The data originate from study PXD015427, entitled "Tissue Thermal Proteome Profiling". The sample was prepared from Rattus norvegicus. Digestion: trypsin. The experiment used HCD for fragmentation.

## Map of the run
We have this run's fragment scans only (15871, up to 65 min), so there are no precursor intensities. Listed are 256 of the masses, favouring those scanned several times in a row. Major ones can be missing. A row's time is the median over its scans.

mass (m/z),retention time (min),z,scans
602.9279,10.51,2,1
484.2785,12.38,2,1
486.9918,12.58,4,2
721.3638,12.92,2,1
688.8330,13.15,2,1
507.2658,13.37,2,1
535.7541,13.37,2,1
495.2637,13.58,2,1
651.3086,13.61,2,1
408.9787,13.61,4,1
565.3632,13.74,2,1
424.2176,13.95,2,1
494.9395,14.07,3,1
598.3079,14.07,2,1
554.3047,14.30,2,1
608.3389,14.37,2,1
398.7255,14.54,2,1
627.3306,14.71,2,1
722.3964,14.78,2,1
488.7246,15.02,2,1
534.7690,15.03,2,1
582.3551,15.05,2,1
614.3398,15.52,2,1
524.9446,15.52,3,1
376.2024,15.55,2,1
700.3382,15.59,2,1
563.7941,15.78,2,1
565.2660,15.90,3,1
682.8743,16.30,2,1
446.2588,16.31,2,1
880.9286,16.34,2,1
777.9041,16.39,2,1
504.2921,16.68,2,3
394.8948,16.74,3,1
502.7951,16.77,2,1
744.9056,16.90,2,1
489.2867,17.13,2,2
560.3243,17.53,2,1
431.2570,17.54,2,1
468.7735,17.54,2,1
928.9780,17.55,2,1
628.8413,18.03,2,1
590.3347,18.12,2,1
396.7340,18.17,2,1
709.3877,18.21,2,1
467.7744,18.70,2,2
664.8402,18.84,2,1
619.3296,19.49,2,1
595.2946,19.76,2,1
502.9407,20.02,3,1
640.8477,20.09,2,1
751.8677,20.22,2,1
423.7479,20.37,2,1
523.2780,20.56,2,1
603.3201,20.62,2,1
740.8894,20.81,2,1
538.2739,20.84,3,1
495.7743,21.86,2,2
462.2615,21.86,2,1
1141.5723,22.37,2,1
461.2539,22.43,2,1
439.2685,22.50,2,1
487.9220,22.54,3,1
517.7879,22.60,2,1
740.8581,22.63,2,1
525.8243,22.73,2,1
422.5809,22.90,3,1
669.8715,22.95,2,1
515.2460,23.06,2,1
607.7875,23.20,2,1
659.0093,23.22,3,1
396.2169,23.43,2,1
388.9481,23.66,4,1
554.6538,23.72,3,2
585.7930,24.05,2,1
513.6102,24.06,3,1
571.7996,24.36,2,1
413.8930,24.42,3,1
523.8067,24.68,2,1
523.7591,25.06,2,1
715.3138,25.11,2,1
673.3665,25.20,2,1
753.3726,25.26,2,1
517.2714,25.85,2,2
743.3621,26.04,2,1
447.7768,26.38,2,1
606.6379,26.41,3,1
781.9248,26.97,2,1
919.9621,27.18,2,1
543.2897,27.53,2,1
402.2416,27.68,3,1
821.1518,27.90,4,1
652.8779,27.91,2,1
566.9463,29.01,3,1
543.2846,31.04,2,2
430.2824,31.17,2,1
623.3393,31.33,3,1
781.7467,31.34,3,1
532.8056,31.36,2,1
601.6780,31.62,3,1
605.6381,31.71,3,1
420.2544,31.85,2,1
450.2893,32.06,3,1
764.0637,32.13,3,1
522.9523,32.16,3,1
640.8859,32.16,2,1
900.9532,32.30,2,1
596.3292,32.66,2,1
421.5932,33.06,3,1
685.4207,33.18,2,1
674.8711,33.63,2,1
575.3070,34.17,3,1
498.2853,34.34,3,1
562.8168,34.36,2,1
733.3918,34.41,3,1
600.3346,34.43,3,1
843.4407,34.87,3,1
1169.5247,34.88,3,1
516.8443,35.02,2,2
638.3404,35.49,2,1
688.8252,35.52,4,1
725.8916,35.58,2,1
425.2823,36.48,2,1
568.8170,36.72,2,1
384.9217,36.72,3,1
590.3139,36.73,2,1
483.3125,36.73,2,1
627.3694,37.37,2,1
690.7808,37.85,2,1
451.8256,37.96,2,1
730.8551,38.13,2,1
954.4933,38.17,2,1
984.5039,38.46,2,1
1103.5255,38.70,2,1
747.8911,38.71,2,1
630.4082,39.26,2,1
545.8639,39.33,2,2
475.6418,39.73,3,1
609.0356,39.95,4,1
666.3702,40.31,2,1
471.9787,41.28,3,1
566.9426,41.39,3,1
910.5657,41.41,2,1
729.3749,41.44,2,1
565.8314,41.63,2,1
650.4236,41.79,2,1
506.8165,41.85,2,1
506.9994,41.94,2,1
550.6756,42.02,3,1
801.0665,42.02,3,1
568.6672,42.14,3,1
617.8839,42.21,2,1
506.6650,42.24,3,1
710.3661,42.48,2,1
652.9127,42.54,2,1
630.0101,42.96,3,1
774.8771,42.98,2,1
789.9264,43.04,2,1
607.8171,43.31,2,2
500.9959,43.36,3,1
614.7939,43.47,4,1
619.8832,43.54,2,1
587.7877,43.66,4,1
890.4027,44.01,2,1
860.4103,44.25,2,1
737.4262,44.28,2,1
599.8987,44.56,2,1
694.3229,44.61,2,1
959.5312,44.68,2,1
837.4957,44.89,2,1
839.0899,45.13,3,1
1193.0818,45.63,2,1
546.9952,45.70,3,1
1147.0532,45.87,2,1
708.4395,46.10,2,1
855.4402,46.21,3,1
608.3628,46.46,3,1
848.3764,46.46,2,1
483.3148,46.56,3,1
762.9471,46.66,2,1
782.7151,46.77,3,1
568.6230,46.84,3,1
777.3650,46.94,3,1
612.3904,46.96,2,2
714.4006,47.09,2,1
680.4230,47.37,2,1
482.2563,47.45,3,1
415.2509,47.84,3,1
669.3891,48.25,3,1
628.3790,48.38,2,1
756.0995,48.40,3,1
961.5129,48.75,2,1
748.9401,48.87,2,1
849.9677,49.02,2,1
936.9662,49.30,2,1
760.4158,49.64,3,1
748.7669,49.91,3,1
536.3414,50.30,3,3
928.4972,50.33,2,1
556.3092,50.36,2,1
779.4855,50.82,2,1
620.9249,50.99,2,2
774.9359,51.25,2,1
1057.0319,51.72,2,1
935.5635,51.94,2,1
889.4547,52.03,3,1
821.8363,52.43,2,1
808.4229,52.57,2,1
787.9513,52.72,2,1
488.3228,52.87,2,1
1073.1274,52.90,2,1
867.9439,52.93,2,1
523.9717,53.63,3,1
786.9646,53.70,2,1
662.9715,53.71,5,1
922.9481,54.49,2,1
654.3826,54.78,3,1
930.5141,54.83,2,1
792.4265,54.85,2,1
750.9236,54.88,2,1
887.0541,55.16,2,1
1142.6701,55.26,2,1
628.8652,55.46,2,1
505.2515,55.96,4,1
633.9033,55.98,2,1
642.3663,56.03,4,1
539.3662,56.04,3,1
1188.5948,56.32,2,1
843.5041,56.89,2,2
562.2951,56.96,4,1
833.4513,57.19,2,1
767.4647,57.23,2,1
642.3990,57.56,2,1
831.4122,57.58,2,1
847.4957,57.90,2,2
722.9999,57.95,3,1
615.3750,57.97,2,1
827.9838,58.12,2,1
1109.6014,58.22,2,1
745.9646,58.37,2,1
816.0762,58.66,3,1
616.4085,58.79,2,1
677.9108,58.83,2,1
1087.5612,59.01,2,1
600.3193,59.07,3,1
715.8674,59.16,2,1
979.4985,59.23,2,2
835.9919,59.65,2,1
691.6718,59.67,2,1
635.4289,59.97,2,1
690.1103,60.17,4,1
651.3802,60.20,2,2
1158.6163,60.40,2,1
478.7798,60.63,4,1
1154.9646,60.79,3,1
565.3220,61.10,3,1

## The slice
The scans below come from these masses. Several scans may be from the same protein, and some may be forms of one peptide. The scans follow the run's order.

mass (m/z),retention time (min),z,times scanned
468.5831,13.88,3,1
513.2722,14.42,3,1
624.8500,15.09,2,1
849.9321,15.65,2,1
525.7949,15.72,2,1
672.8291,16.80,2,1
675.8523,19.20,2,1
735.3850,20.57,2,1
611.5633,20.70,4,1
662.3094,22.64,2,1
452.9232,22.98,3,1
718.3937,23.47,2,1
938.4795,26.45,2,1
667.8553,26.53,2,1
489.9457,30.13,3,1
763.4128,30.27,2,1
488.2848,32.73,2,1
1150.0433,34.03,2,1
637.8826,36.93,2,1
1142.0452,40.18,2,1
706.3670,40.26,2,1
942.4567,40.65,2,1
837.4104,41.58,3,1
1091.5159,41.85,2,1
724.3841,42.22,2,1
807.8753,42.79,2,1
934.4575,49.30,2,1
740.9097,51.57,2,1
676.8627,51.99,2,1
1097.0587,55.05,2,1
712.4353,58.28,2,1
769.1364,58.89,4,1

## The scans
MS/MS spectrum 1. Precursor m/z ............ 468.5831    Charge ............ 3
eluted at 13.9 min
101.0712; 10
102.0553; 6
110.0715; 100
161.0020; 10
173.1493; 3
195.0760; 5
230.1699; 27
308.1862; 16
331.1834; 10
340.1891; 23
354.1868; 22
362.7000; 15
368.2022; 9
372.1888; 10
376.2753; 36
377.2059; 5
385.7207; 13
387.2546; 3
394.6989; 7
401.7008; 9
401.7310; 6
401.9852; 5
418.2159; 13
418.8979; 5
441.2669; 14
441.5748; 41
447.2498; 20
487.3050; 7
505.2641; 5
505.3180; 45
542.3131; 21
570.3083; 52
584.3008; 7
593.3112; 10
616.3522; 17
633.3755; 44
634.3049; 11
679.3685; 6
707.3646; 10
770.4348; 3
What each peak is:
376.2753 → y1 +K(+229.16)
505.3180 → y2 +E
633.3755 → y3 +Q
770.4348 → y4 +H
385.7207 → y4++
377.2059 → b1 +(+229.16)-M(+15.99)
505.2641 → b2 +Q
634.3049 → b3 +E
487.3050 → y2-H2O
616.3522 → y3-NH3
308.1862 → y3-H2O++
441.2669 → b2-CH4SO
570.3083 → b3-CH4SO
707.3646 → b4-CH4SO
447.2498 → p-CH4SO+++
101.0712 → Imm-Q
102.0553 → Imm-E
110.0715 → Imm-H
230.1699 → whole tag
Potential peptides: {"(+229.16)-M(+15.99)QEHQEK(+229.16)": "99%"}
Source protein: Inositol 1,4,5-trisphosphate receptor-interacting protein (Itprip, A0ABK0LT62)

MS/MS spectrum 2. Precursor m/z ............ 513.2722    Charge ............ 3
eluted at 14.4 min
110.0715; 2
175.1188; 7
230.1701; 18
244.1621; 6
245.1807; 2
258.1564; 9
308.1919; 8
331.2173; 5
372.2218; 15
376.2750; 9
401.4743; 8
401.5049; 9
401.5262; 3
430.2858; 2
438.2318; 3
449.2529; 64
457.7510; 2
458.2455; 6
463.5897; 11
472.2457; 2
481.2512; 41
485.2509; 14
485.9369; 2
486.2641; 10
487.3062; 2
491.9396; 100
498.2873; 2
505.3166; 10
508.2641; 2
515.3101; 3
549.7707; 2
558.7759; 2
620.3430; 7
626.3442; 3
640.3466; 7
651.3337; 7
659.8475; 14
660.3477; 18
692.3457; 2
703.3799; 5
What each peak is:
376.2750 → y1 +K(+229.16)
505.3166 → y2 +E
620.3430 → y3 +D
515.3101 → b2 +(+229.16)-RE
258.1564 → b2++
487.3062 → y2-H2O
703.3799 → y4-CH4SO
498.2873 → b2-NH3
626.3442 → b3-NH3
491.9396 → p-CH4SO+++
230.1701 → whole tag
Potential peptides: {"(+229.16)-REQQM(+15.99)DEK(+229.16)": "90%"}
Source protein: Rabenosyn, RAB effector (Rbsn, D3ZL11)

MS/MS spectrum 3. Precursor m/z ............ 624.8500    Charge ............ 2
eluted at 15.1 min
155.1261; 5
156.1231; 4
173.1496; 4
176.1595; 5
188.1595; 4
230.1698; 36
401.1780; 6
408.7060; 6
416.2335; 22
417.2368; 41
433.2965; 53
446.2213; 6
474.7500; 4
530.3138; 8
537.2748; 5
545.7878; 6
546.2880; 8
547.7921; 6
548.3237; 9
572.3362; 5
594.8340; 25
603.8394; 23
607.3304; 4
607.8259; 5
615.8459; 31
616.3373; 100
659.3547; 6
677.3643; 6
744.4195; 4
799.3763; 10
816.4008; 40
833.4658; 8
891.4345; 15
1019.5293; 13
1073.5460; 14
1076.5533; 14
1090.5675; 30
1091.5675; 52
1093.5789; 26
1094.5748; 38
What each peak is:
433.2965 → y2 +GK(+229.16)
548.3237 → y3 +D
677.3643 → y4 +E
833.4658 → y5 +R
417.2368 → y5++
474.7500 → y6++ +D
416.2335 → b2 +(+229.16)-AD
572.3362 → b3 +R
816.4008 → b5 +ED
408.7060 → b5++
530.3138 → y3-H2O
659.3547 → y4-H2O
799.3763 → b5-NH3
615.8459 → p-H2O++
616.3373 → p-NH3++
401.1780 → internal DRE
230.1698 → whole tag
Potential peptides: {"(+229.16)-ADREDGK(+229.16)": "99%"}
Source protein: Polyglutamine-binding protein 1 (Pqbp1, Q6PCT5)

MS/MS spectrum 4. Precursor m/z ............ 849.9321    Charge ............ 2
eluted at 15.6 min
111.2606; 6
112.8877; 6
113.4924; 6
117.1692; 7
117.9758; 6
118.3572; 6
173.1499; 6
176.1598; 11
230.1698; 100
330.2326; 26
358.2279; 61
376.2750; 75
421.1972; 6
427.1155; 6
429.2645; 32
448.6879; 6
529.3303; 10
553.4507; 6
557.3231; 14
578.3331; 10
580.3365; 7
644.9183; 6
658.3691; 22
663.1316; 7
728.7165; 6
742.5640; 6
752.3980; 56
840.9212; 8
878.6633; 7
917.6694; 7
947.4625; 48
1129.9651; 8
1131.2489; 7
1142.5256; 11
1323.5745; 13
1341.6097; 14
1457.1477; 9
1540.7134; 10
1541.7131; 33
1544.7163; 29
What each peak is:
376.2750 → y1 +K(+229.16)
578.3331 → y3 +SD
752.3980 → y5 +SS
1142.5256 → y9
358.2279 → b1 +(+229.16)-Q
429.2645 → b2 +A
557.3231 → b3 +Q
658.3691 → b4 +T
947.4625 → b7 +SSD
1323.5745 → b11
330.2326 → a1
529.3303 → a3
840.9212 → p-H2O++
230.1698 → whole tag
Potential peptides: {"(+229.16)-QAQTSSDSSSDK(+229.16)": "99%"}
Source protein: ATPase family AAA domain-containing protein 2 (Atad2, A0A8I5ZNS1)

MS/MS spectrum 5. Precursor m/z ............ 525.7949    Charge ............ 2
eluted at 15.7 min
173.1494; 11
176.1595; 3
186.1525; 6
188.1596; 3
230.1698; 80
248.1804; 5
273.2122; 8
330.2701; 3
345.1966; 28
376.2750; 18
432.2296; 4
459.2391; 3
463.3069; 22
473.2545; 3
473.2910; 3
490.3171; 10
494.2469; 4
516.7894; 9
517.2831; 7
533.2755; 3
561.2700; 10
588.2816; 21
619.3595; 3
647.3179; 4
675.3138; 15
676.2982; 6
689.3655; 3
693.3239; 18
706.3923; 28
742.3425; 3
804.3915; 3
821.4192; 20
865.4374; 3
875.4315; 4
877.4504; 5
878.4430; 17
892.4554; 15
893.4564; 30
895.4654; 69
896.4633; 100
What each peak is: none
Potential peptides: not identified

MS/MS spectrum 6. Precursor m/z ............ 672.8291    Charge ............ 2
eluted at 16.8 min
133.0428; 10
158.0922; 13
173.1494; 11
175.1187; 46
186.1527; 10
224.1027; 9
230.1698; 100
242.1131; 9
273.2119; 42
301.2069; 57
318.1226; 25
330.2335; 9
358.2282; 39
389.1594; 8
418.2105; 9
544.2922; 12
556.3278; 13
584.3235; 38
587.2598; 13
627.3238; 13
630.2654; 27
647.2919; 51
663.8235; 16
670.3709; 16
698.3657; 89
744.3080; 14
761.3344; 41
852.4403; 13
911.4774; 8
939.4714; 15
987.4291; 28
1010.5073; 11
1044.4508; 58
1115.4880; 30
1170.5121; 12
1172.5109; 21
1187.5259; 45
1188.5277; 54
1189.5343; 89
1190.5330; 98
What each peak is:
175.1187 → y1 +R
647.2919 → y6
761.3344 → y7 +N
987.4291 → y9 +PE
1044.4508 → y10 +G
301.2069 → b1 +(+229.16)-A
358.2282 → b2 +G
584.3235 → b4 +PE
698.3657 → b5 +N
852.4403 → b7 +PG
939.4714 → b8 +S
1010.5073 → b9 +A
158.0922 → y1-NH3
318.1226 → y2-NH3
389.1594 → y3-NH3
630.2654 → y6-NH3
744.3080 → y7-NH3
273.2119 → a1
330.2335 → a2
556.3278 → a4
670.3709 → a5
911.4774 → a8
663.8235 → p-H2O++
224.1027 → internal PGS-H2O
242.1131 → internal PGS
133.0428 → Imm-C(cam)
230.1698 → whole tag
Potential peptides: {"(+229.16)-AGPENPGSAC(+57.02)R": "99%"}
Source protein: Coagulation factor V (F5, A0A0G2K3W2)

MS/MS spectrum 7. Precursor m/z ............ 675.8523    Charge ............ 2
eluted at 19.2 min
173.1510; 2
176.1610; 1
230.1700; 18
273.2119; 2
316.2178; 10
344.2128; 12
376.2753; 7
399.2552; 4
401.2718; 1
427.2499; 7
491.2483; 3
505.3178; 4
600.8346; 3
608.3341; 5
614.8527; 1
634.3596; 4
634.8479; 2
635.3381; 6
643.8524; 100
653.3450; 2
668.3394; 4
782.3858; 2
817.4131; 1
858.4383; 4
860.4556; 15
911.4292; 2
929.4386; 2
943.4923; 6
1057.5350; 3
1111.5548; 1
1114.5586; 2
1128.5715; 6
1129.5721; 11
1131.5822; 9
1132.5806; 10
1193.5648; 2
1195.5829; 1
What each peak is:
376.2753 → y1 +K(+229.16)
505.3178 → y2 +E
634.3596 → y3 +E
860.4556 → y5 +PE
344.2128 → b1 +(+229.16)-N
491.2483 → b2 +M(+15.99)
943.4923 → y6-CH4SO
427.2499 → b2-CH4SO
653.3450 → b4-CH4SO
782.3858 → b5-CH4SO
911.4292 → b6-CH4SO
316.2178 → a1
643.8524 → p-CH4SO++
230.1700 → whole tag
Potential peptides: {"(+229.16)-NM(+15.99)PEEEK(+229.16)": "98%"}
Source protein: Tetratricopeptide repeat domain 1 (Ttc1, A0ABK0LFF9)

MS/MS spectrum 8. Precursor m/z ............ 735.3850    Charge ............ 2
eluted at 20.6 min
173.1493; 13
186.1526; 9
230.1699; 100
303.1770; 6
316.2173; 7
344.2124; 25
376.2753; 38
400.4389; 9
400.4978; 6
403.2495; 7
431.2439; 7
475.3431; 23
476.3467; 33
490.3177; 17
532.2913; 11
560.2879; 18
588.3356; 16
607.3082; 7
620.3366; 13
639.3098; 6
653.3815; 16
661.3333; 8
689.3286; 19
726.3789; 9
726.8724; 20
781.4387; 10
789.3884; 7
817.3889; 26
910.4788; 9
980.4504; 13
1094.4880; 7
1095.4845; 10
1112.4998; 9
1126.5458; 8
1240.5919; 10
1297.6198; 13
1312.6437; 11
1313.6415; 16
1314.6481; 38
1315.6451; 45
What each peak is:
376.2753 → y1 +K(+229.16)
490.3177 → y2 +N
653.3815 → y3 +Y
781.4387 → y4 +Q
910.4788 → y5 +E
1126.5458 → y7 +SE
344.2124 → b1 +(+229.16)-N
431.2439 → b2 +S
560.2879 → b3 +E
689.3286 → b4 +E
817.3889 → b5 +Q
980.4504 → b6 +Y
1094.4880 → b7 +N
316.2173 → a1
403.2495 → a2
532.2913 → a3
661.3333 → a4
789.3884 → a5
726.3789 → p-H2O++
726.8724 → p-NH3++
230.1699 → whole tag
Potential peptides: {"(+229.16)-NSEEQYNK(+229.16)": "99%"}
Source protein: Exosome RNA helicase MTR4 (Mtrex, A0A8I5ZXU0)

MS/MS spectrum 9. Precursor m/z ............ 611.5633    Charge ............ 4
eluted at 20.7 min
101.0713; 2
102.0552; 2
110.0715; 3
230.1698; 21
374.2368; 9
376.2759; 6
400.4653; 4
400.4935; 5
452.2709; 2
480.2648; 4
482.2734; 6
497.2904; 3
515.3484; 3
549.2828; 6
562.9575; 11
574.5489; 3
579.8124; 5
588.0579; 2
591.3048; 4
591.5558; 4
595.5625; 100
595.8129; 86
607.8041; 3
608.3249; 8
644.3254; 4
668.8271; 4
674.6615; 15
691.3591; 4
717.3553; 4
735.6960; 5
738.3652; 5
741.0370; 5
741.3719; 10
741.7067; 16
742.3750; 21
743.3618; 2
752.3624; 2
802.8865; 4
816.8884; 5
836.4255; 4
What each peak is:
376.2759 → y1 +K(+229.16)
374.2368 → y4++ +SQR
482.2734 → y6++ +SE
668.8271 → y9++ +DEE
480.2648 → b2 +(+229.16)-SY
608.3249 → b3 +Q
515.3484 → y2-NH3
738.3652 → y10-NH3++
836.4255 → y12-NH3++
691.3591 → b4-CH4SO
452.2709 → a2
595.5625 → p-CH4SO++++
101.0713 → Imm-Q
102.0552 → Imm-E
230.1698 → whole tag
595.8129 → p-CH4SO++++ M+1
Potential peptides: {"(+229.16)-SYQM(+15.99)PVRDEESESQRK(+229.16)": "90%"}
Source protein: Protein phosphatase 1 regulatory subunit (Ppp1r12c, A0A0G2K4R1)

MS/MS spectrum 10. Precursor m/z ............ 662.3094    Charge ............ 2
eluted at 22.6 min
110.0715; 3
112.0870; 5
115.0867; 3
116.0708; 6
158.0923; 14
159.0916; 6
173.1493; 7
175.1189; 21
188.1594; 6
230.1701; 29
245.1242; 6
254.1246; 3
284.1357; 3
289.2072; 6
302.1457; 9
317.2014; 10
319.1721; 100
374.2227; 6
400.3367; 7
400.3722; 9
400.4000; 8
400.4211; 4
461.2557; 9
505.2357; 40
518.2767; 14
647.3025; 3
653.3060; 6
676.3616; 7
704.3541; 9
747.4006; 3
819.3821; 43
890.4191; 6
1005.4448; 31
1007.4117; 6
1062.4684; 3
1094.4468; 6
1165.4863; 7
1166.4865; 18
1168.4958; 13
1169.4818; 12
What each peak is:
175.1189 → y1 +R
319.1721 → y3 +GS
505.2357 → y5 +AD
1007.4117 → y10
317.2014 → b1 +(+229.16)-S
374.2227 → b2 +G
461.2557 → b3 +S
518.2767 → b4 +G
704.3541 → b5 +W
819.3821 → b6 +D
890.4191 → b7 +A
1005.4448 → b8 +D
1062.4684 → b9 +G
158.0923 → y1-NH3
245.1242 → y2-NH3
302.1457 → y3-NH3
289.2072 → a1
676.3616 → a5
653.3060 → p-H2O++
112.0870 → Imm-R-NH3
159.0916 → Imm-W
230.1701 → whole tag
Potential peptides: {"(+229.16)-SGSGWDADGSR": "99%"}
Source protein: Trinucleotide repeat containing adaptor 6C (Tnrc6c, D3ZRA6)

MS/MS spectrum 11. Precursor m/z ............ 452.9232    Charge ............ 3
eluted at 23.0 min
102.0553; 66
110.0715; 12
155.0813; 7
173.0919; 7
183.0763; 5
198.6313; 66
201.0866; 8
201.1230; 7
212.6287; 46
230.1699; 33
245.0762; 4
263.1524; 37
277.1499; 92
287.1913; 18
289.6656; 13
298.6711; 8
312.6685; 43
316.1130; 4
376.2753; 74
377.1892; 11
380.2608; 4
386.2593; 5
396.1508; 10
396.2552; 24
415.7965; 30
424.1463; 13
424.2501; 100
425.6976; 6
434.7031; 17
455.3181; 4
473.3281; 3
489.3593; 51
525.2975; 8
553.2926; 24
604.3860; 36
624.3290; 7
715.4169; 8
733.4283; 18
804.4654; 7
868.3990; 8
What each peak is:
376.2753 → y1 +K(+229.16)
489.3593 → y2 +L
604.3860 → y3 +D
733.4283 → y4 +E
804.4654 → y5 +A
287.1913 → b1 +(+229.16)-G
424.2501 → b2 +H
212.6287 → b2++
553.2926 → b3 +E
277.1499 → b3++
624.3290 → b4 +A
312.6685 → b4++
377.1892 → b5++ +E
868.3990 → b6 +D
434.7031 → b6++
715.4169 → y4-H2O
425.6976 → b6-H2O++
396.2552 → a2
525.2975 → a3
173.0919 → internal EA-CO
183.0763 → internal EA-H2O
201.0866 → internal EA
245.0762 → internal ED
316.1130 → internal AED
102.0553 → Imm-E
110.0715 → Imm-H
230.1699 → whole tag
Potential peptides: {"(+229.16)-GHEAEDLK(+229.16)": "99%"}
Source protein: TIMELESS-interacting protein (Tipin, Q4QR88)

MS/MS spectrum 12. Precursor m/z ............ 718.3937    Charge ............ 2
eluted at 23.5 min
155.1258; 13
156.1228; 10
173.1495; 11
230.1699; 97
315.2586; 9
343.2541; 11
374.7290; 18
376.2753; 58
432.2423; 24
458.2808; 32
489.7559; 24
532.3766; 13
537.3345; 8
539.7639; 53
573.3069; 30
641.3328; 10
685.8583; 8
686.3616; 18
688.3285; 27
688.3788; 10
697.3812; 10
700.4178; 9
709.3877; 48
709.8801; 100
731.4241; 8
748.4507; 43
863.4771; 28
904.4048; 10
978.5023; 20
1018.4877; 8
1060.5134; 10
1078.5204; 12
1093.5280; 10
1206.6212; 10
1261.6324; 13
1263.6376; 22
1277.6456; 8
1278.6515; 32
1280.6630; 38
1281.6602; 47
What each peak is:
376.2753 → y1 +K(+229.16)
532.3766 → y2 +R
748.4507 → y4 +SE
374.7290 → y4++
863.4771 → y5 +D
432.2423 → y5++
978.5023 → y6 +D
489.7559 → y6++
1093.5280 → y7 +D
343.2541 → b1 +(+229.16)-L
458.2808 → b2 +D
573.3069 → b3 +D
688.3285 → b4 +D
904.4048 → b6 +SE
1060.5134 → b7 +R
731.4241 → y4-NH3
315.2586 → a1
709.3877 → p-H2O++
709.8801 → p-NH3++
230.1699 → whole tag
Potential peptides: {"(+229.16)-LDDDSERK(+229.16)": "99%"}
Source protein: Cullin-associated NEDD8-dissociated protein 1 (Cand1, P97536)

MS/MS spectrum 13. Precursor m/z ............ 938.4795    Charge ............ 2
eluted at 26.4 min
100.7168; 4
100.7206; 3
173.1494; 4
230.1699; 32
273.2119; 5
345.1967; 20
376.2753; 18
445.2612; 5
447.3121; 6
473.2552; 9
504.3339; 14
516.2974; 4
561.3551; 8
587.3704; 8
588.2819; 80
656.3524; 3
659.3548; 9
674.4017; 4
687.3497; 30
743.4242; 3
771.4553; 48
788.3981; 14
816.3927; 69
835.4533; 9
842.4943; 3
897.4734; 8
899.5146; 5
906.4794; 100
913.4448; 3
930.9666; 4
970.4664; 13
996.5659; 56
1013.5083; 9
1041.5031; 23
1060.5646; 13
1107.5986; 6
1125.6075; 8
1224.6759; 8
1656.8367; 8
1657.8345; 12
What each peak is:
376.2753 → y1 +K(+229.16)
447.3121 → y2 +A
504.3339 → y3 +G
835.4533 → y6 +PSM(+15.99)
1060.5646 → y9 +PGA
345.1967 → b1 +(+229.16)-D
473.2552 → b2 +Q
588.2819 → b3 +D
687.3497 → b4 +V
816.3927 → b5 +E
913.4448 → b6 +P
970.4664 → b7 +G
1041.5031 → b8 +A
587.3704 → y4-CH4SO
674.4017 → y5-CH4SO
771.4553 → y6-CH4SO
842.4943 → y7-CH4SO
899.5146 → y8-CH4SO
996.5659 → y9-CH4SO
1125.6075 → y10-CH4SO
1224.6759 → y11-CH4SO
445.2612 → a2
659.3548 → a4
788.3981 → a5
1013.5083 → a8
906.4794 → p-CH4SO++
230.1699 → whole tag
Potential peptides: {"(+229.16)-DQDVEPGAPSM(+15.99)GAK(+229.16)": "99%"}
Source protein: Bifunctional glutamate/proline--tRNA ligase (Eprs1, A0A8I6GJ92)

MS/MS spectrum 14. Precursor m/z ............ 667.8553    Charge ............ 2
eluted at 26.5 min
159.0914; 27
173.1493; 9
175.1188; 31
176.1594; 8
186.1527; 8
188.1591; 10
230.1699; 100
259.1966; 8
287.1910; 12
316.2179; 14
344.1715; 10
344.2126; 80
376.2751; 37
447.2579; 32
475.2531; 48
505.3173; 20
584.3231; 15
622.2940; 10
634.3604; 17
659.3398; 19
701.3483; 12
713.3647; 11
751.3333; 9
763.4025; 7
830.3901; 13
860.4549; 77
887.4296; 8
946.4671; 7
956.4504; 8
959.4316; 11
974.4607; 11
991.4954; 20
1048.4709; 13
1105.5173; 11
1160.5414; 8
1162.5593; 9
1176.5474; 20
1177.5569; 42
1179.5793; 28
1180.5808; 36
Against scan 7, the neutral mass is about 15.99 Da lighter. Shared peaks include scan 7's b1, y1, y2, y3 and y5. Moved by the same mass: that scan's b2 to 475.2531.
What each peak is:
376.2751 → y1 +K(+229.16)
505.3173 → y2 +E
634.3604 → y3 +E
763.4025 → y4 +E
860.4549 → y5 +P
991.4954 → y6 +M
344.2126 → b1 +(+229.16)-N
475.2531 → b2 +M
701.3483 → b4 +PE
830.3901 → b5 +E
959.4316 → b6 +E
974.4607 → y6-NH3
316.2179 → a1
447.2579 → a2
659.3398 → p-NH3++
230.1699 → whole tag
Potential peptides: {"(+229.16)-NMPEEEK(+229.16)": "99%"}
Source protein: Tetratricopeptide repeat domain 1 (Ttc1, A0ABK0LFF9)
Looks chimeric with: (+229.16)-GPAEESSSWR (2+, m/z 667.83): y1 175.1188, b4 584.3231, y5 622.2940, b5 713.3647, y6 751.3333, b7 887.4296, y9 1048.4709, b9 1160.5414

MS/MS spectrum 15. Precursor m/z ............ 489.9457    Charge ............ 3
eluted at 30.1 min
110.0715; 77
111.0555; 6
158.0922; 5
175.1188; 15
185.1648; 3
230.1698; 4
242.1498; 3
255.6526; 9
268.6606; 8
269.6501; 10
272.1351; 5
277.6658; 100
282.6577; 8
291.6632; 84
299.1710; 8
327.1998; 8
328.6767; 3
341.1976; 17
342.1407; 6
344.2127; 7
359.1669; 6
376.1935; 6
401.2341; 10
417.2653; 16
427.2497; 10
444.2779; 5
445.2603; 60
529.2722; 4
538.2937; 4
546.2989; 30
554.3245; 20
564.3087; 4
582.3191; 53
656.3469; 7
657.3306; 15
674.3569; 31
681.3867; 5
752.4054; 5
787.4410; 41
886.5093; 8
What each peak is:
175.1188 → y1 +R
376.1935 → y3 +SN
546.2989 → y5 +GL
674.3569 → y6 +Q
787.4410 → y7 +L
886.5093 → y8 +V
344.2127 → b2 +(+229.16)-GG
445.2603 → b3 +T
582.3191 → b4 +H
291.6632 → b4++
681.3867 → b5 +V
341.1976 → b5++
158.0922 → y1-NH3
272.1351 → y2-NH3
359.1669 → y3-NH3
529.2722 → y5-NH3
656.3469 → y6-H2O
657.3306 → y6-NH3
328.6767 → y6-H2O++
427.2497 → b3-H2O
564.3087 → b4-H2O
282.6577 → b4-H2O++
417.2653 → a3
554.3245 → a4
242.1498 → internal LQ
299.1710 → internal LQG
110.0715 → Imm-H
230.1698 → whole tag
Potential peptides: {"(+229.16)-GGTHVLQGLSNR": "99%"}
Source protein: Ubiquitin thioesterase OTU1 (Yod1, Q32Q05)

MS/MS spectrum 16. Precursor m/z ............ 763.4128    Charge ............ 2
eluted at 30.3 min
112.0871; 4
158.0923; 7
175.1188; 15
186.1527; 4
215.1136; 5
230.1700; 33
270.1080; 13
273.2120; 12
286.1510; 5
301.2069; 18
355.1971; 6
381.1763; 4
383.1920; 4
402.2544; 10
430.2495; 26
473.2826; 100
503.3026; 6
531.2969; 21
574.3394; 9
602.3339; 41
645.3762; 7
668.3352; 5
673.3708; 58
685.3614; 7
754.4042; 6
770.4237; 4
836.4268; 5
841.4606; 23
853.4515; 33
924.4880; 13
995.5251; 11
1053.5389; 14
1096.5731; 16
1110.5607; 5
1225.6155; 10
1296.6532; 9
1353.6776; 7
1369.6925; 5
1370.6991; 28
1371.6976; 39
What each peak is:
175.1188 → y1 +R
473.2826 → y5
685.3614 → y7 +PD
853.4515 → y9 +PA
924.4880 → y10 +A
995.5251 → y11 +A
1096.5731 → y12 +T
1225.6155 → y13 +E
301.2069 → b1 +(+229.16)-A
430.2495 → b2 +E
531.2969 → b3 +T
602.3339 → b4 +A
673.3708 → b5 +A
770.4237 → b6 +P
841.4606 → b7 +A
1053.5389 → b9 +PD
1110.5607 → b10 +G
158.0923 → y1-NH3
215.1136 → y2-NH3
286.1510 → y3-NH3
668.3352 → y7-NH3
836.4268 → y9-NH3
273.2120 → a1
402.2544 → a2
503.3026 → a3
574.3394 → a4
645.3762 → a5
754.4042 → p-H2O++
270.1080 → internal PDG
381.1763 → internal PAPD
383.1920 → internal PDGL
112.0871 → Imm-R-NH3
230.1700 → whole tag
Potential peptides: {"(+229.16)-AETAAPAPDGLAGR": "99%"}
Source protein: Protein C-mannosyl-transferase DPY19L1 (Dpy19l1, D4AD75)

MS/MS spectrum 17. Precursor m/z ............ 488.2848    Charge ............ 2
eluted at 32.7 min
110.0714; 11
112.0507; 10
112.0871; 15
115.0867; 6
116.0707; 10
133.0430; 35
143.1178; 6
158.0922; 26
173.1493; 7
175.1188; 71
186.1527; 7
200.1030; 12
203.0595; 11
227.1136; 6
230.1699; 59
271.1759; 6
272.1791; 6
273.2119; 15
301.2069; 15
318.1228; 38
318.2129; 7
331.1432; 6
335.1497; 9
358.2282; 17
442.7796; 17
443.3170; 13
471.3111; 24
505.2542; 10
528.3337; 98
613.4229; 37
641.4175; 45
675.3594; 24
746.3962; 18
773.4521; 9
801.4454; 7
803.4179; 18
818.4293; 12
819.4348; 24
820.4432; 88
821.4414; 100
What each peak is:
175.1188 → y1 +R
335.1497 → y2 +C(+57.02)
505.2542 → y4 +GL
675.3594 → y6 +GL
301.2069 → b1 +(+229.16)-A
358.2282 → b2 +G
471.3111 → b3 +L
528.3337 → b4 +G
641.4175 → b5 +L
801.4454 → b6 +C(+57.02)
158.0922 → y1-NH3
318.1228 → y2-NH3
273.2119 → a1
443.3170 → a3
613.4229 → a5
773.4521 → a6
331.1432 → internal GLC(+57.02)
112.0871 → Imm-R-NH3
133.0430 → Imm-C(cam)
230.1699 → whole tag
Potential peptides: {"(+229.16)-AGLGLC(+57.02)R": "99%"}
Source protein: RCG25289 (Epm2aip1, A6I3J2)

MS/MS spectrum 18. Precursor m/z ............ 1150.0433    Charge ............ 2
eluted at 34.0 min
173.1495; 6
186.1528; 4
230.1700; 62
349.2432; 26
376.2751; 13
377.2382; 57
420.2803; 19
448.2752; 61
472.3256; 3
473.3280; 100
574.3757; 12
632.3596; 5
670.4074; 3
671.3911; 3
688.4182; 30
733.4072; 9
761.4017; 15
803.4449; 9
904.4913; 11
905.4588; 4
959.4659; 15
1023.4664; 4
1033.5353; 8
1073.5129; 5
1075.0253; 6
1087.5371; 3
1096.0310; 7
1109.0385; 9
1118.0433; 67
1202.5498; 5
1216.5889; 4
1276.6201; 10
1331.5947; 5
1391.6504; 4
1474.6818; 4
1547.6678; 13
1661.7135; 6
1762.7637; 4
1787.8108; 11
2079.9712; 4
What each peak is:
376.2751 → y1 +K(+229.16)
473.3280 → y2 +P
574.3757 → y3 +T
688.4182 → y4 +N
803.4449 → y5 +D
904.4913 → y6 +T
1033.5353 → y7 +E
1276.6201 → y9 +NE
1391.6504 → y10 +D
377.2382 → b1 +(+229.16)-F
448.2752 → b2 +A
632.3596 → b4 +PS
761.4017 → b5 +E
1023.4664 → b7 +M(+15.99)D
670.4074 → y4-H2O
671.3911 → y4-NH3
1474.6818 → y11-CH4SO
1787.8108 → y14-CH4SO
959.4659 → b7-CH4SO
1073.5129 → b8-CH4SO
1202.5498 → b9-CH4SO
1331.5947 → b10-CH4SO
1547.6678 → b12-CH4SO
1661.7135 → b13-CH4SO
1762.7637 → b14-CH4SO
349.2432 → a1
420.2803 → a2
733.4072 → a5
1118.0433 → p-CH4SO++
230.1700 → whole tag
Potential peptides: {"(+229.16)-FAPSEM(+15.99)DNEETDNTPK(+229.16)": "99%"}
Source protein: Coagulation factor V (F5, A0A0G2K3W2)

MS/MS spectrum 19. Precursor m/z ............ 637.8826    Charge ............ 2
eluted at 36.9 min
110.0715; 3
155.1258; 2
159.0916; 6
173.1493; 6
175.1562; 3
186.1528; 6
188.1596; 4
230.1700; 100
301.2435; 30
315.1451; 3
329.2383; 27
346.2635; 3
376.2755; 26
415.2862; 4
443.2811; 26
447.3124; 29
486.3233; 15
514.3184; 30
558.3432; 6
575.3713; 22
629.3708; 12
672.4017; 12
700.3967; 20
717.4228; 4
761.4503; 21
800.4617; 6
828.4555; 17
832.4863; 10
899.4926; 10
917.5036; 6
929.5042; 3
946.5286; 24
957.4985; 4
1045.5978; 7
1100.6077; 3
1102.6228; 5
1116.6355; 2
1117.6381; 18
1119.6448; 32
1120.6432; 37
What each peak is:
376.2755 → y1 +K(+229.16)
447.3124 → y2 +A
575.3713 → y3 +Q
761.4503 → y4 +W
832.4863 → y5 +A
946.5286 → y6 +N
329.2383 → b1 +(+229.16)-V
443.2811 → b2 +N
514.3184 → b3 +A
700.3967 → b4 +W
828.4555 → b5 +Q
899.4926 → b6 +A
558.3432 → y3-NH3
929.5042 → y6-NH3
301.2435 → a1
415.2862 → a2
486.3233 → a3
672.4017 → a4
800.4617 → a5
629.3708 → p-NH3++
315.1451 → internal WQ
159.0916 → Imm-W
230.1700 → whole tag
Potential peptides: {"(+229.16)-VNAWQAK(+229.16)": "99%"}
Source protein: Coagulation factor V (F5, A0A0G2K3W2)

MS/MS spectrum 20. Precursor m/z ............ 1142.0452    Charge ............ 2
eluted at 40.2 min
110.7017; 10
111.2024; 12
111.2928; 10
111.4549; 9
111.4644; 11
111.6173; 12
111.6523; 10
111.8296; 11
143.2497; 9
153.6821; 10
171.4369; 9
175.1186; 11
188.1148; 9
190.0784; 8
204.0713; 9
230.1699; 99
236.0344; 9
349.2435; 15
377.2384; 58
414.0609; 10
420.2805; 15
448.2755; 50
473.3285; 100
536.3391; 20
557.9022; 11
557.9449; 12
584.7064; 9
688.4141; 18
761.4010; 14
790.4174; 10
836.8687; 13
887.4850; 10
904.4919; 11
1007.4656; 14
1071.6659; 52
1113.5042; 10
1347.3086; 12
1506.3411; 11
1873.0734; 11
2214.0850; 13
Against scan 18, the neutral mass is about 16.00 Da lighter. Shared peaks include that scan's b1, b2, b5, y2, y4 and y6. Shifted by that mass: scan 18's b7 to 1007.4656.
What each peak is:
473.3285 → y2 +PK(+229.16)
688.4141 → y4 +NT
904.4919 → y6 +TD
377.2384 → b1 +(+229.16)-F
448.2755 → b2 +A
761.4010 → b5 +PSE
1007.4656 → b7 +MD
349.2435 → a1
420.2805 → a2
230.1699 → whole tag
Potential peptides: {"(+229.16)-FAPSEMDNEETDNTPK(+229.16)": "90%"}
Source protein: Coagulation factor V (F5, A0A0G2K3W2)

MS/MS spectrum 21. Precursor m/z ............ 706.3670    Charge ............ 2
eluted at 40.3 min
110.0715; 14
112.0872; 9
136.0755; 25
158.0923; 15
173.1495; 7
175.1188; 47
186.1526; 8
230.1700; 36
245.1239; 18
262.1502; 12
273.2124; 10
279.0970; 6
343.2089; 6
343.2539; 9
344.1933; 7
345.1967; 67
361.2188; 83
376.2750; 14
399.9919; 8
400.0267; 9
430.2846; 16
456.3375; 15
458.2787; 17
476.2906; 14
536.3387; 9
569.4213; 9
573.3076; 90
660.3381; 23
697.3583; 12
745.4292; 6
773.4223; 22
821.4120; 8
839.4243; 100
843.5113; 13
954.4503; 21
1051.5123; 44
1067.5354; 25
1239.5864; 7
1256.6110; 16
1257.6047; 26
What each peak is:
175.1188 → y1 +R
262.1502 → y2 +S
361.2188 → y3 +V
839.4243 → y7
954.4503 → y8 +N(+0.98)
1067.5354 → y9 +I
345.1967 → b1 +(+229.16)-D
458.2787 → b2 +I
573.3076 → b3 +N(+0.98)
660.3381 → b4 +S
773.4223 → b5 +L
1051.5123 → b7 +YD
158.0923 → y1-NH3
245.1239 → y2-NH3
343.2089 → y3-H2O
344.1933 → y3-NH3
821.4120 → y7-H2O
430.2846 → a2
745.4292 → a5
697.3583 → p-H2O++
279.0970 → internal YD
112.0872 → Imm-R-NH3
136.0755 → Imm-Y
230.1700 → whole tag
Potential peptides: {"(+229.16)-DIN(+0.98)SLYDVSR": "99%"}
Source protein: 1-phosphatidylinositol 4,5-bisphosphate phosphodiesterase gamma-2 (Plcg2, P24135)

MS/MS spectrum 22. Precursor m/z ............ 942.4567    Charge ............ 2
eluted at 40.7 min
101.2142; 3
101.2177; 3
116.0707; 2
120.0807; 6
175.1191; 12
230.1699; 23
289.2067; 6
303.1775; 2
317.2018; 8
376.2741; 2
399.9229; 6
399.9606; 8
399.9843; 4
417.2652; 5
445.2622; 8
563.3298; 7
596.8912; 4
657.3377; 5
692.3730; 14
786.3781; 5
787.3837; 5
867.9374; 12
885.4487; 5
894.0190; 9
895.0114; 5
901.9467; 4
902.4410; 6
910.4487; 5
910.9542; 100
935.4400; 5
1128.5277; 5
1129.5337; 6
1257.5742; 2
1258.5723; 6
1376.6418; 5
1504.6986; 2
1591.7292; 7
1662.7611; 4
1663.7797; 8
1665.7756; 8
What each peak is:
175.1191 → y1 +R
303.1775 → y2 +Q
563.3298 → y4 +LF
692.3730 → y5 +E
317.2018 → b1 +(+229.16)-S
445.2622 → b2 +Q
657.3377 → b4-CH4SO
786.3781 → b5-CH4SO
885.4487 → b6-CH4SO
1257.5742 → b9-CH4SO
289.2067 → a1
417.2652 → a2
910.4487 → p-CH4SO++
120.0807 → Imm-F
230.1699 → whole tag
Potential peptides: {"(+229.16)-SQM(+15.99)EEVQDELFQR": "99%"}
Source protein: Epidermal growth factor receptor kinase substrate 8 (Eps8, F1M3L7)

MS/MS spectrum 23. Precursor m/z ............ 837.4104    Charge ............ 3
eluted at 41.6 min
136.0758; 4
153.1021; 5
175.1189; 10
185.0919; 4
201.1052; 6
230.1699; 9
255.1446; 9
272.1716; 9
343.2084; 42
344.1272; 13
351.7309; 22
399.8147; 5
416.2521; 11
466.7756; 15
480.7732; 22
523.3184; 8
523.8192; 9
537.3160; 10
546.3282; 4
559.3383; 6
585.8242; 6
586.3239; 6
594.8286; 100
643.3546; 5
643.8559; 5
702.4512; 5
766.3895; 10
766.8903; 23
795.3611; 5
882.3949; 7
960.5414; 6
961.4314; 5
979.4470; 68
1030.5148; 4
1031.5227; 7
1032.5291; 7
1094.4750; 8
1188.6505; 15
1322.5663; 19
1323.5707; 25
What each peak is:
175.1189 → y1 +R
272.1716 → y2 +P
343.2084 → y3 +A
795.3611 → y7
882.3949 → y8 +S
979.4470 → y9 +P
1094.4750 → y10 +D
1322.5663 → y12 +PM
702.4512 → b2 +(+229.16)-K(+229.16)D
351.7309 → b2++
416.2521 → b3++ +E
960.5414 → b4 +E
480.7732 → b4++
537.3160 → b5++ +L
1188.6505 → b6 +D
594.8286 → b6++
643.3546 → b7++ +P
766.3895 → b9++ +MD
255.1446 → y2-NH3
961.4314 → y9-H2O
585.8242 → b6-H2O++
185.0919 → internal PS
344.1272 → internal DPM
136.0758 → Imm-Y
230.1699 → whole tag
586.3239 → b6-H2O++ M+1
643.8559 → b7++ M+1
1323.5707 → y12 M+1
Potential peptides: {"(+229.16)-K(+229.16)DEELDPMDPSSYSDAPR": "99%"}
Source protein: Polyglutamine-binding protein 1 (Pqbp1, Q6PCT5)

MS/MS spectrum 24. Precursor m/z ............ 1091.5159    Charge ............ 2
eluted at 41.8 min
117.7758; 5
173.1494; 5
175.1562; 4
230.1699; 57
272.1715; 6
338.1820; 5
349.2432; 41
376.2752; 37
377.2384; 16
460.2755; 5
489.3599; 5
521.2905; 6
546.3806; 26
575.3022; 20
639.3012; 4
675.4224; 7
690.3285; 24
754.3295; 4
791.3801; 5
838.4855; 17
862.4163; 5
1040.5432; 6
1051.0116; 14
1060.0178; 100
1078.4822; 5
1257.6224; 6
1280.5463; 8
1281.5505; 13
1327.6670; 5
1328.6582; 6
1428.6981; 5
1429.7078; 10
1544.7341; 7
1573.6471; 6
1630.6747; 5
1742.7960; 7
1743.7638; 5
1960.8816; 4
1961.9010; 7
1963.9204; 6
What each peak is:
376.2752 → y1 +K(+229.16)
489.3599 → y2 +I
546.3806 → y3 +G
675.4224 → y4 +E
838.4855 → y5 +Y
1040.5432 → y7 +SD
1327.6670 → y10 +ASE
1428.6981 → y11 +T
377.2384 → b1 +(+229.16)-F
639.3012 → b3 +M(+15.99)D
754.3295 → b4 +D
460.2755 → b2-CH4SO
575.3022 → b3-CH4SO
690.3285 → b4-CH4SO
791.3801 → b5-CH4SO
862.4163 → b6-CH4SO
1078.4822 → b8-CH4SO
1280.5463 → b10-CH4SO
349.2432 → a1
230.1699 → whole tag
Potential peptides: {"(+229.16)-FM(+15.99)DDTASESDYEGIK(+229.16)": "99%"}
Source protein: PHD finger protein 11-like (Phf11l, Q5I0J8)

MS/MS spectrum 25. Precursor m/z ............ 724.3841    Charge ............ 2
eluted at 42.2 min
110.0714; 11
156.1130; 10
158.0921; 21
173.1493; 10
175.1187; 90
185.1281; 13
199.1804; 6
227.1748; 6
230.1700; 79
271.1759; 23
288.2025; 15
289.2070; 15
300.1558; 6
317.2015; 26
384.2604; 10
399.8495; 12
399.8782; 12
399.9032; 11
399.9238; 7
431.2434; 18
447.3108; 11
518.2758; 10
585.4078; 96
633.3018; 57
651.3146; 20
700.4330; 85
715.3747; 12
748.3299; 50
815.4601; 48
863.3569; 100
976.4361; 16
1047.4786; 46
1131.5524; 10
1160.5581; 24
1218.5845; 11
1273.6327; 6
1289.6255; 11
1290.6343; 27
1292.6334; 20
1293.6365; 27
What each peak is:
175.1187 → y1 +R
288.2025 → y2 +L
585.4078 → y5 +IAL
700.4330 → y6 +D
815.4601 → y7 +N(+0.98)
1131.5524 → y10 +NSD
317.2015 → b1 +(+229.16)-S
431.2434 → b2 +N
518.2758 → b3 +S
633.3018 → b4 +D
748.3299 → b5 +N(+0.98)
863.3569 → b6 +D
976.4361 → b7 +I
1047.4786 → b8 +A
1160.5581 → b9 +L
1273.6327 → b10 +L
158.0921 → y1-NH3
271.1759 → y2-NH3
384.2604 → y3-NH3
289.2070 → a1
715.3747 → p-H2O++
185.1281 → internal IA
199.1804 → internal LL-CO
227.1748 → internal LL
300.1558 → internal DIA
230.1700 → whole tag
Potential peptides: {"(+229.16)-SNSDN(+0.98)DIALLR": "99%"}
Source protein: Vitamin K-dependent protein C (Proc, P31394)

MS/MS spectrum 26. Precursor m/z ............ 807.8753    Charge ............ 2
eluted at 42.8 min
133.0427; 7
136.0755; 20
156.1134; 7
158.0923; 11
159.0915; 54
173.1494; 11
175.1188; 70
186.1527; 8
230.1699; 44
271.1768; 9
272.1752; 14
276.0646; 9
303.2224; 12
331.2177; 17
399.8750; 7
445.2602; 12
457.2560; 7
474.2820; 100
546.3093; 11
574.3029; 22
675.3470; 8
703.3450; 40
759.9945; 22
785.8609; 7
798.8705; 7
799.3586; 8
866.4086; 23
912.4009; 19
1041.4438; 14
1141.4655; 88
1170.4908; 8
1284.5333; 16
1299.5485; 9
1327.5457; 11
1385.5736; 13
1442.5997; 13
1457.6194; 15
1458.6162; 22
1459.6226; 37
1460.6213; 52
What each peak is:
175.1188 → y1 +R
474.2820 → y3 +WI
912.4009 → y6 +YC(+57.02)D
1041.4438 → y7 +E
1170.4908 → y8 +E
1284.5333 → y9 +N
331.2177 → b1 +(+229.16)-T
445.2602 → b2 +N
574.3029 → b3 +E
703.3450 → b4 +E
866.4086 → b5 +Y
1141.4655 → b7 +C(+57.02)D
1327.5457 → b8 +W
158.0923 → y1-NH3
271.1768 → y2-NH3
457.2560 → y3-NH3
303.2224 → a1
546.3093 → a3
675.3470 → a4
1299.5485 → a8
798.8705 → p-H2O++
799.3586 → p-NH3++
276.0646 → internal C(+57.02)D
133.0427 → Imm-C(cam)
136.0755 → Imm-Y
159.0915 → Imm-W
230.1699 → whole tag
Potential peptides: {"(+229.16)-TNEEYC(+57.02)DWIR": "99%"}
Source protein: Ubiquitin thioesterase OTU1 (Yod1, Q32Q05)

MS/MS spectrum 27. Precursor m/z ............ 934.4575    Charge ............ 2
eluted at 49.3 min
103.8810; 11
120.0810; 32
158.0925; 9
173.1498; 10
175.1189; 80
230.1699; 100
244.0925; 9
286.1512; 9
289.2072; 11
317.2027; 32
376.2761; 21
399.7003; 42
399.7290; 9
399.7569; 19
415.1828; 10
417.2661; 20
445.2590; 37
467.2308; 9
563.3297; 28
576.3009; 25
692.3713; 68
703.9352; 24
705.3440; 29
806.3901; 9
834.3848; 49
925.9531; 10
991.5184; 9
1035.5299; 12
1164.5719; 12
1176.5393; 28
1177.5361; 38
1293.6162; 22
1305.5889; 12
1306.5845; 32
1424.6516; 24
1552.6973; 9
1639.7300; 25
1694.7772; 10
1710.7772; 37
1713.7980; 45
Against scan 22, this peptide measures about 16.00 Da lighter. Recurring here: scan 22's b1, b2, y1, y4 and y5.
What each peak is:
175.1189 → y1 +R
563.3297 → y4 +LFQ
692.3713 → y5 +E
317.2027 → b1 +(+229.16)-S
445.2590 → b2 +Q
576.3009 → b3 +M
705.3440 → b4 +E
834.3848 → b5 +E
1176.5393 → b8 +VQD
1305.5889 → b9 +E
158.0925 → y1-NH3
286.1512 → y2-NH3
289.2072 → a1
417.2661 → a2
806.3901 → a5
244.0925 → internal QD
120.0810 → Imm-F
230.1699 → whole tag
1177.5361 → b8 M+1
Potential peptides: {"(+229.16)-SQMEEVQDELFQR": "99%"}
Source protein: Epidermal growth factor receptor kinase substrate 8 (Eps8, F1M3L7)

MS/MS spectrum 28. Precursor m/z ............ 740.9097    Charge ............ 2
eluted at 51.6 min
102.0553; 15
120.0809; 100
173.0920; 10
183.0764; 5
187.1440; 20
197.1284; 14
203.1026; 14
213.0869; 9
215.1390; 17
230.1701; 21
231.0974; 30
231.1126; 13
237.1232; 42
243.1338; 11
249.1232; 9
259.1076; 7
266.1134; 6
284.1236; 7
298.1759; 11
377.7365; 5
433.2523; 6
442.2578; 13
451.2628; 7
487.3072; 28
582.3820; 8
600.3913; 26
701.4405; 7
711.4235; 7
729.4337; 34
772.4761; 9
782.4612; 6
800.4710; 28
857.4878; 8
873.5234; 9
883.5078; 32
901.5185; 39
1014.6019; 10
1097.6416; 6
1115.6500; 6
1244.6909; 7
What each peak is:
237.1232 → y2 +FA
487.3072 → b2 +EK(+229.16)
600.3913 → b3 +L
729.4337 → b4 +E
800.4710 → b5 +A
901.5185 → b6 +T
451.2628 → b6++
1014.6019 → b7 +I
1115.6500 → b8 +T
1244.6909 → b9 +E
582.3820 → b3-H2O
711.4235 → b4-H2O
782.4612 → b5-H2O
883.5078 → b6-H2O
442.2578 → b6-H2O++
1097.6416 → b8-H2O
102.0553 → a1
701.4405 → a4
772.4761 → a5
873.5234 → a6
173.0920 → internal AT
187.1440 → internal TI-CO
197.1284 → internal TI-H2O
203.1026 → internal TE-CO
213.0869 → internal TE-H2O
215.1390 → internal TI
231.0974 → internal TE
243.1338 → internal LE
120.0809 → Imm-F
230.1701 → whole tag
Potential peptides: {"EK(+229.16)LEATITEFA": "99%"}
Source protein: Thioredoxin (Txn, P11232)

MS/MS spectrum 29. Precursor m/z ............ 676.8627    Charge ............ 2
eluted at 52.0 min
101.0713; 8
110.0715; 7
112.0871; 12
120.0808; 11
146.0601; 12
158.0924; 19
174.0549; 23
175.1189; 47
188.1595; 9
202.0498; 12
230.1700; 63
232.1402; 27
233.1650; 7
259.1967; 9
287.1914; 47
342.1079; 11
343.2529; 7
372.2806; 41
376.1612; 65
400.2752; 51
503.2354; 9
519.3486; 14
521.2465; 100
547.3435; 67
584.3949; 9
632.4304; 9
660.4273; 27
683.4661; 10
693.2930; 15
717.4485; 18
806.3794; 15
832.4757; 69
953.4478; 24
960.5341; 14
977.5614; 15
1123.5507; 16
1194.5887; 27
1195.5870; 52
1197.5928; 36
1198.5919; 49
What each peak is:
175.1189 → y1 +R
521.2465 → y3 +QW(+31.99)
693.2930 → y5 +GD
806.3794 → y6 +L
953.4478 → y7 +F
287.1914 → b1 +(+229.16)-G
400.2752 → b2 +I
547.3435 → b3 +F
660.4273 → b4 +L
717.4485 → b5 +G
832.4757 → b6 +D
960.5341 → b7 +Q
158.0924 → y1-NH3
376.1612 → y2-NH3
503.2354 → y3-H2O
259.1967 → a1
372.2806 → a2
519.3486 → a3
632.4304 → a4
101.0713 → Imm-Q
112.0871 → Imm-R-NH3
120.0808 → Imm-F
230.1700 → whole tag
Potential peptides: {"(+229.16)-GIFLGDQW(+31.99)R": "90%"}
Source protein: Pumilio homolog 1 (Pum1, A6ISP6)

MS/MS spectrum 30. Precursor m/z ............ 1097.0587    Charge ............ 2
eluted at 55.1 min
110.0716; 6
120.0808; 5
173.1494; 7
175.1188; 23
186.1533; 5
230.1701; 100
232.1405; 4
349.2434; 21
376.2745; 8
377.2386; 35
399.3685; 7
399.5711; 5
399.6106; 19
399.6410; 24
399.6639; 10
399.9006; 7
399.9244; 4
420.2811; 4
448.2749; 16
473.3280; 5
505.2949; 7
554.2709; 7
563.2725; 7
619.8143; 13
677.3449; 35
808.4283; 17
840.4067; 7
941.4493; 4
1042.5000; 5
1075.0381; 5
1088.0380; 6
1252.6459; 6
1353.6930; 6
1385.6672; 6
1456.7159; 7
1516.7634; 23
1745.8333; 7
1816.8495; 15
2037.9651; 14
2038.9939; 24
What each peak is:
175.1188 → y1 +R
232.1405 → y2 +G
808.4283 → y8
1252.6459 → y12
1353.6930 → y13 +T
1516.7634 → y14 +Y
1745.8333 → y17 +GGD
1816.8495 → y18 +A
377.2386 → b1 +(+229.16)-F
448.2749 → b2 +A
505.2949 → b3 +G
677.3449 → b5 +GD
840.4067 → b6 +Y
941.4493 → b7 +T
1042.5000 → b8 +T
1385.6672 → b11 +TLE
1456.7159 → b12 +A
349.2434 → a1
420.2811 → a2
1088.0380 → p-H2O++
120.0808 → Imm-F
230.1701 → whole tag
Potential peptides: {"(+229.16)-FAGGDYTTTLEAFISASGR": "99%"}
Source protein: Bifunctional glutamate/proline--tRNA ligase (Eprs1, A0A8I6GJ92)

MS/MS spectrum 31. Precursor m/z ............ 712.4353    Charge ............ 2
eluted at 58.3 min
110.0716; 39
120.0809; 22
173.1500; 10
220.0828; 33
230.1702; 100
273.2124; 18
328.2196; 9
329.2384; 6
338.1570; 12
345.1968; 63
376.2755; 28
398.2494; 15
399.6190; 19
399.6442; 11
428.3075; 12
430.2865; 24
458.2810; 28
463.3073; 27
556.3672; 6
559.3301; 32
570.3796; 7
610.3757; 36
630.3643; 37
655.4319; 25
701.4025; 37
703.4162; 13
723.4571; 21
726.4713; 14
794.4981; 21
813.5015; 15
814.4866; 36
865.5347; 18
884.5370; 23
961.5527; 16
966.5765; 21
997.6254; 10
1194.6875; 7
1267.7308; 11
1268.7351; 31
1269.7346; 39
What each peak is:
376.2755 → y1 +K(+229.16)
463.3073 → y2 +S
610.3757 → y3 +F
723.4571 → y4 +L
794.4981 → y5 +A
865.5347 → y6 +A
966.5765 → y7 +T
345.1968 → b1 +(+229.16)-D
458.2810 → b2 +I
559.3301 → b3 +T
630.3643 → b4 +A
701.4025 → b5 +A
814.4866 → b6 +L
961.5527 → b7 +F
430.2865 → a2
120.0809 → Imm-F
230.1702 → whole tag
Potential peptides: {"(+229.16)-DITAALFSK(+229.16)": "99%"}
Source protein: WD and tetratricopeptide repeats protein 1 (Wdtc1, A6ISW4)

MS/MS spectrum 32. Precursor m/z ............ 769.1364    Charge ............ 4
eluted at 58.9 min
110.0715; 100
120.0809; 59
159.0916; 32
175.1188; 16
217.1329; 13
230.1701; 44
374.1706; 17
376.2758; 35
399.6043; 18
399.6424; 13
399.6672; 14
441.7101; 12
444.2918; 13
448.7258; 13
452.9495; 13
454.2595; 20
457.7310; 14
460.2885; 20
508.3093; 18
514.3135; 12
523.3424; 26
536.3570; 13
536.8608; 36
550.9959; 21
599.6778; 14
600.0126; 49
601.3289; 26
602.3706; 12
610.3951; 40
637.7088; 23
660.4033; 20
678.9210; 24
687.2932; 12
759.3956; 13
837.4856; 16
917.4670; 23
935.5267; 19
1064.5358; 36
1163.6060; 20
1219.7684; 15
What each peak is:
376.2758 → y1 +K(+229.16)
523.3424 → y2 +F
660.4033 → y3 +H
935.5267 → y5 +FQ
687.2932 → b10-H2O++
374.1706 → internal PFE
110.0715 → Imm-H
120.0809 → Imm-F
230.1701 → whole tag
Potential peptides: {"(+229.16)-M(+15.99)SSEHENTETFPFELIFQHFK(+229.16) via the M+1 peak": "55%"}
Source protein: SP100 nuclear antigen (Sp100, A0A8I6GKN6), if the peptide is right

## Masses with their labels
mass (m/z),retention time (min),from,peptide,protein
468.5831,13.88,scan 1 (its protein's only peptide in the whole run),(+229.16)-M(+15.99)QEHQEK(+229.16),Itprip (rests on one peptide)
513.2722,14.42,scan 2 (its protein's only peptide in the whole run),(+229.16)-REQQM(+15.99)DEK(+229.16),Rbsn (rests on one peptide)
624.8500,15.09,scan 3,(+229.16)-ADREDGK(+229.16),Pqbp1
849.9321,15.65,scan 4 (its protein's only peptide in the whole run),(+229.16)-QAQTSSDSSSDK(+229.16),Atad2 (rests on one peptide)
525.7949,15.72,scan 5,no label,-
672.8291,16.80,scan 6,(+229.16)-AGPENPGSAC(+57.02)R,Coagulation factor V (A0A0G2K3W2)
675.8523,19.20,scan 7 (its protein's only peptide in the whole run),(+229.16)-NM(+15.99)PEEEK(+229.16),Ttc1 (rests on one peptide)
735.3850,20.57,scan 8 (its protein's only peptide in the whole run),(+229.16)-NSEEQYNK(+229.16),Mtrex (rests on one peptide)
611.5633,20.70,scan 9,(+229.16)-SYQM(+15.99)PVRDEESESQRK(+229.16),Ppp1r12c
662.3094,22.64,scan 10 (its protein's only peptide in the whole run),(+229.16)-SGSGWDADGSR,Tnrc6c (rests on one peptide)
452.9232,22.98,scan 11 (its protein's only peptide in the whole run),(+229.16)-GHEAEDLK(+229.16),Tipin (rests on one peptide)
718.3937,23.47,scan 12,(+229.16)-LDDDSERK(+229.16),Cand1
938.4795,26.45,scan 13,(+229.16)-DQDVEPGAPSM(+15.99)GAK(+229.16),Eprs1
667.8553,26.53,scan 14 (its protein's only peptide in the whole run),(+229.16)-NMPEEEK(+229.16),Ttc1 (rests on one peptide)
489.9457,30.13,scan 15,(+229.16)-GGTHVLQGLSNR,Yod1
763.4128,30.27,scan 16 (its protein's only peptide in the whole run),(+229.16)-AETAAPAPDGLAGR,Dpy19l1 (rests on one peptide)
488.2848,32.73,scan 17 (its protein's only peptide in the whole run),(+229.16)-AGLGLC(+57.02)R,Epm2aip1 (rests on one peptide)
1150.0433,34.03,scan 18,(+229.16)-FAPSEM(+15.99)DNEETDNTPK(+229.16),Coagulation factor V (A0A0G2K3W2)
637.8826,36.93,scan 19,(+229.16)-VNAWQAK(+229.16),Coagulation factor V (A0A0G2K3W2)
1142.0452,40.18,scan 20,(+229.16)-FAPSEMDNEETDNTPK(+229.16),Coagulation factor V (A0A0G2K3W2)
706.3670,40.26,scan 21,(+229.16)-DIN(+0.98)SLYDVSR,Plcg2
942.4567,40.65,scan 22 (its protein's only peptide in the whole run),(+229.16)-SQM(+15.99)EEVQDELFQR,Eps8 (rests on one peptide)
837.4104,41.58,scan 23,(+229.16)-K(+229.16)DEELDPMDPSSYSDAPR,Pqbp1
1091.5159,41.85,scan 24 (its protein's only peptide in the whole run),(+229.16)-FM(+15.99)DDTASESDYEGIK(+229.16),Phf11l (rests on one peptide)
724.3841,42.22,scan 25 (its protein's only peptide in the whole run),(+229.16)-SNSDN(+0.98)DIALLR,Proc (rests on one peptide)
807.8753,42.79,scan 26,(+229.16)-TNEEYC(+57.02)DWIR,Yod1
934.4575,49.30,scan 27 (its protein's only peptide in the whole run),(+229.16)-SQMEEVQDELFQR,Eps8 (rests on one peptide)
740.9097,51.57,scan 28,EK(+229.16)LEATITEFA,Txn
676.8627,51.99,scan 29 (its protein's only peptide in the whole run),(+229.16)-GIFLGDQW(+31.99)R,Pum1 (rests on one peptide)
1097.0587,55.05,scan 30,(+229.16)-FAGGDYTTTLEAFISASGR,Eprs1
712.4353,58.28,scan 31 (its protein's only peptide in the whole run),(+229.16)-DITAALFSK(+229.16),Wdtc1 (rests on one peptide)
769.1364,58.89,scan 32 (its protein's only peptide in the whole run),(+229.16)-M(+15.99)SSEHENTETFPFELIFQHFK(+229.16) via the M+1 peak (uncertain),"Sp100, if the peptide is right (rests on one peptide)"

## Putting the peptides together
- Scans 3 and 23: 2 peptides of Polyglutamine-binding protein 1 (Pqbp1, Q6PCT5). These scans cover residues 166-172 and 195-212 of its 263 residues.
- Scans 6, 18, 19 and 20: 3 peptides of Coagulation factor V (F5, A0A0G2K3W2). These scans cover residues 1632-1647, 1752-1762 and 2144-2150 of its 2259 residues.
- Scans 13 and 30: 2 peptides of Bifunctional glutamate/proline--tRNA ligase (Eprs1, A0A8I6GJ92). These scans cover residues 1223-1241 and 1471-1484 of its 1519 residues.
- Scans 15 and 26: 2 peptides of Ubiquitin thioesterase OTU1 (Yod1, Q32Q05). These scans cover residues 50-61 and 200-209 of its 343 residues.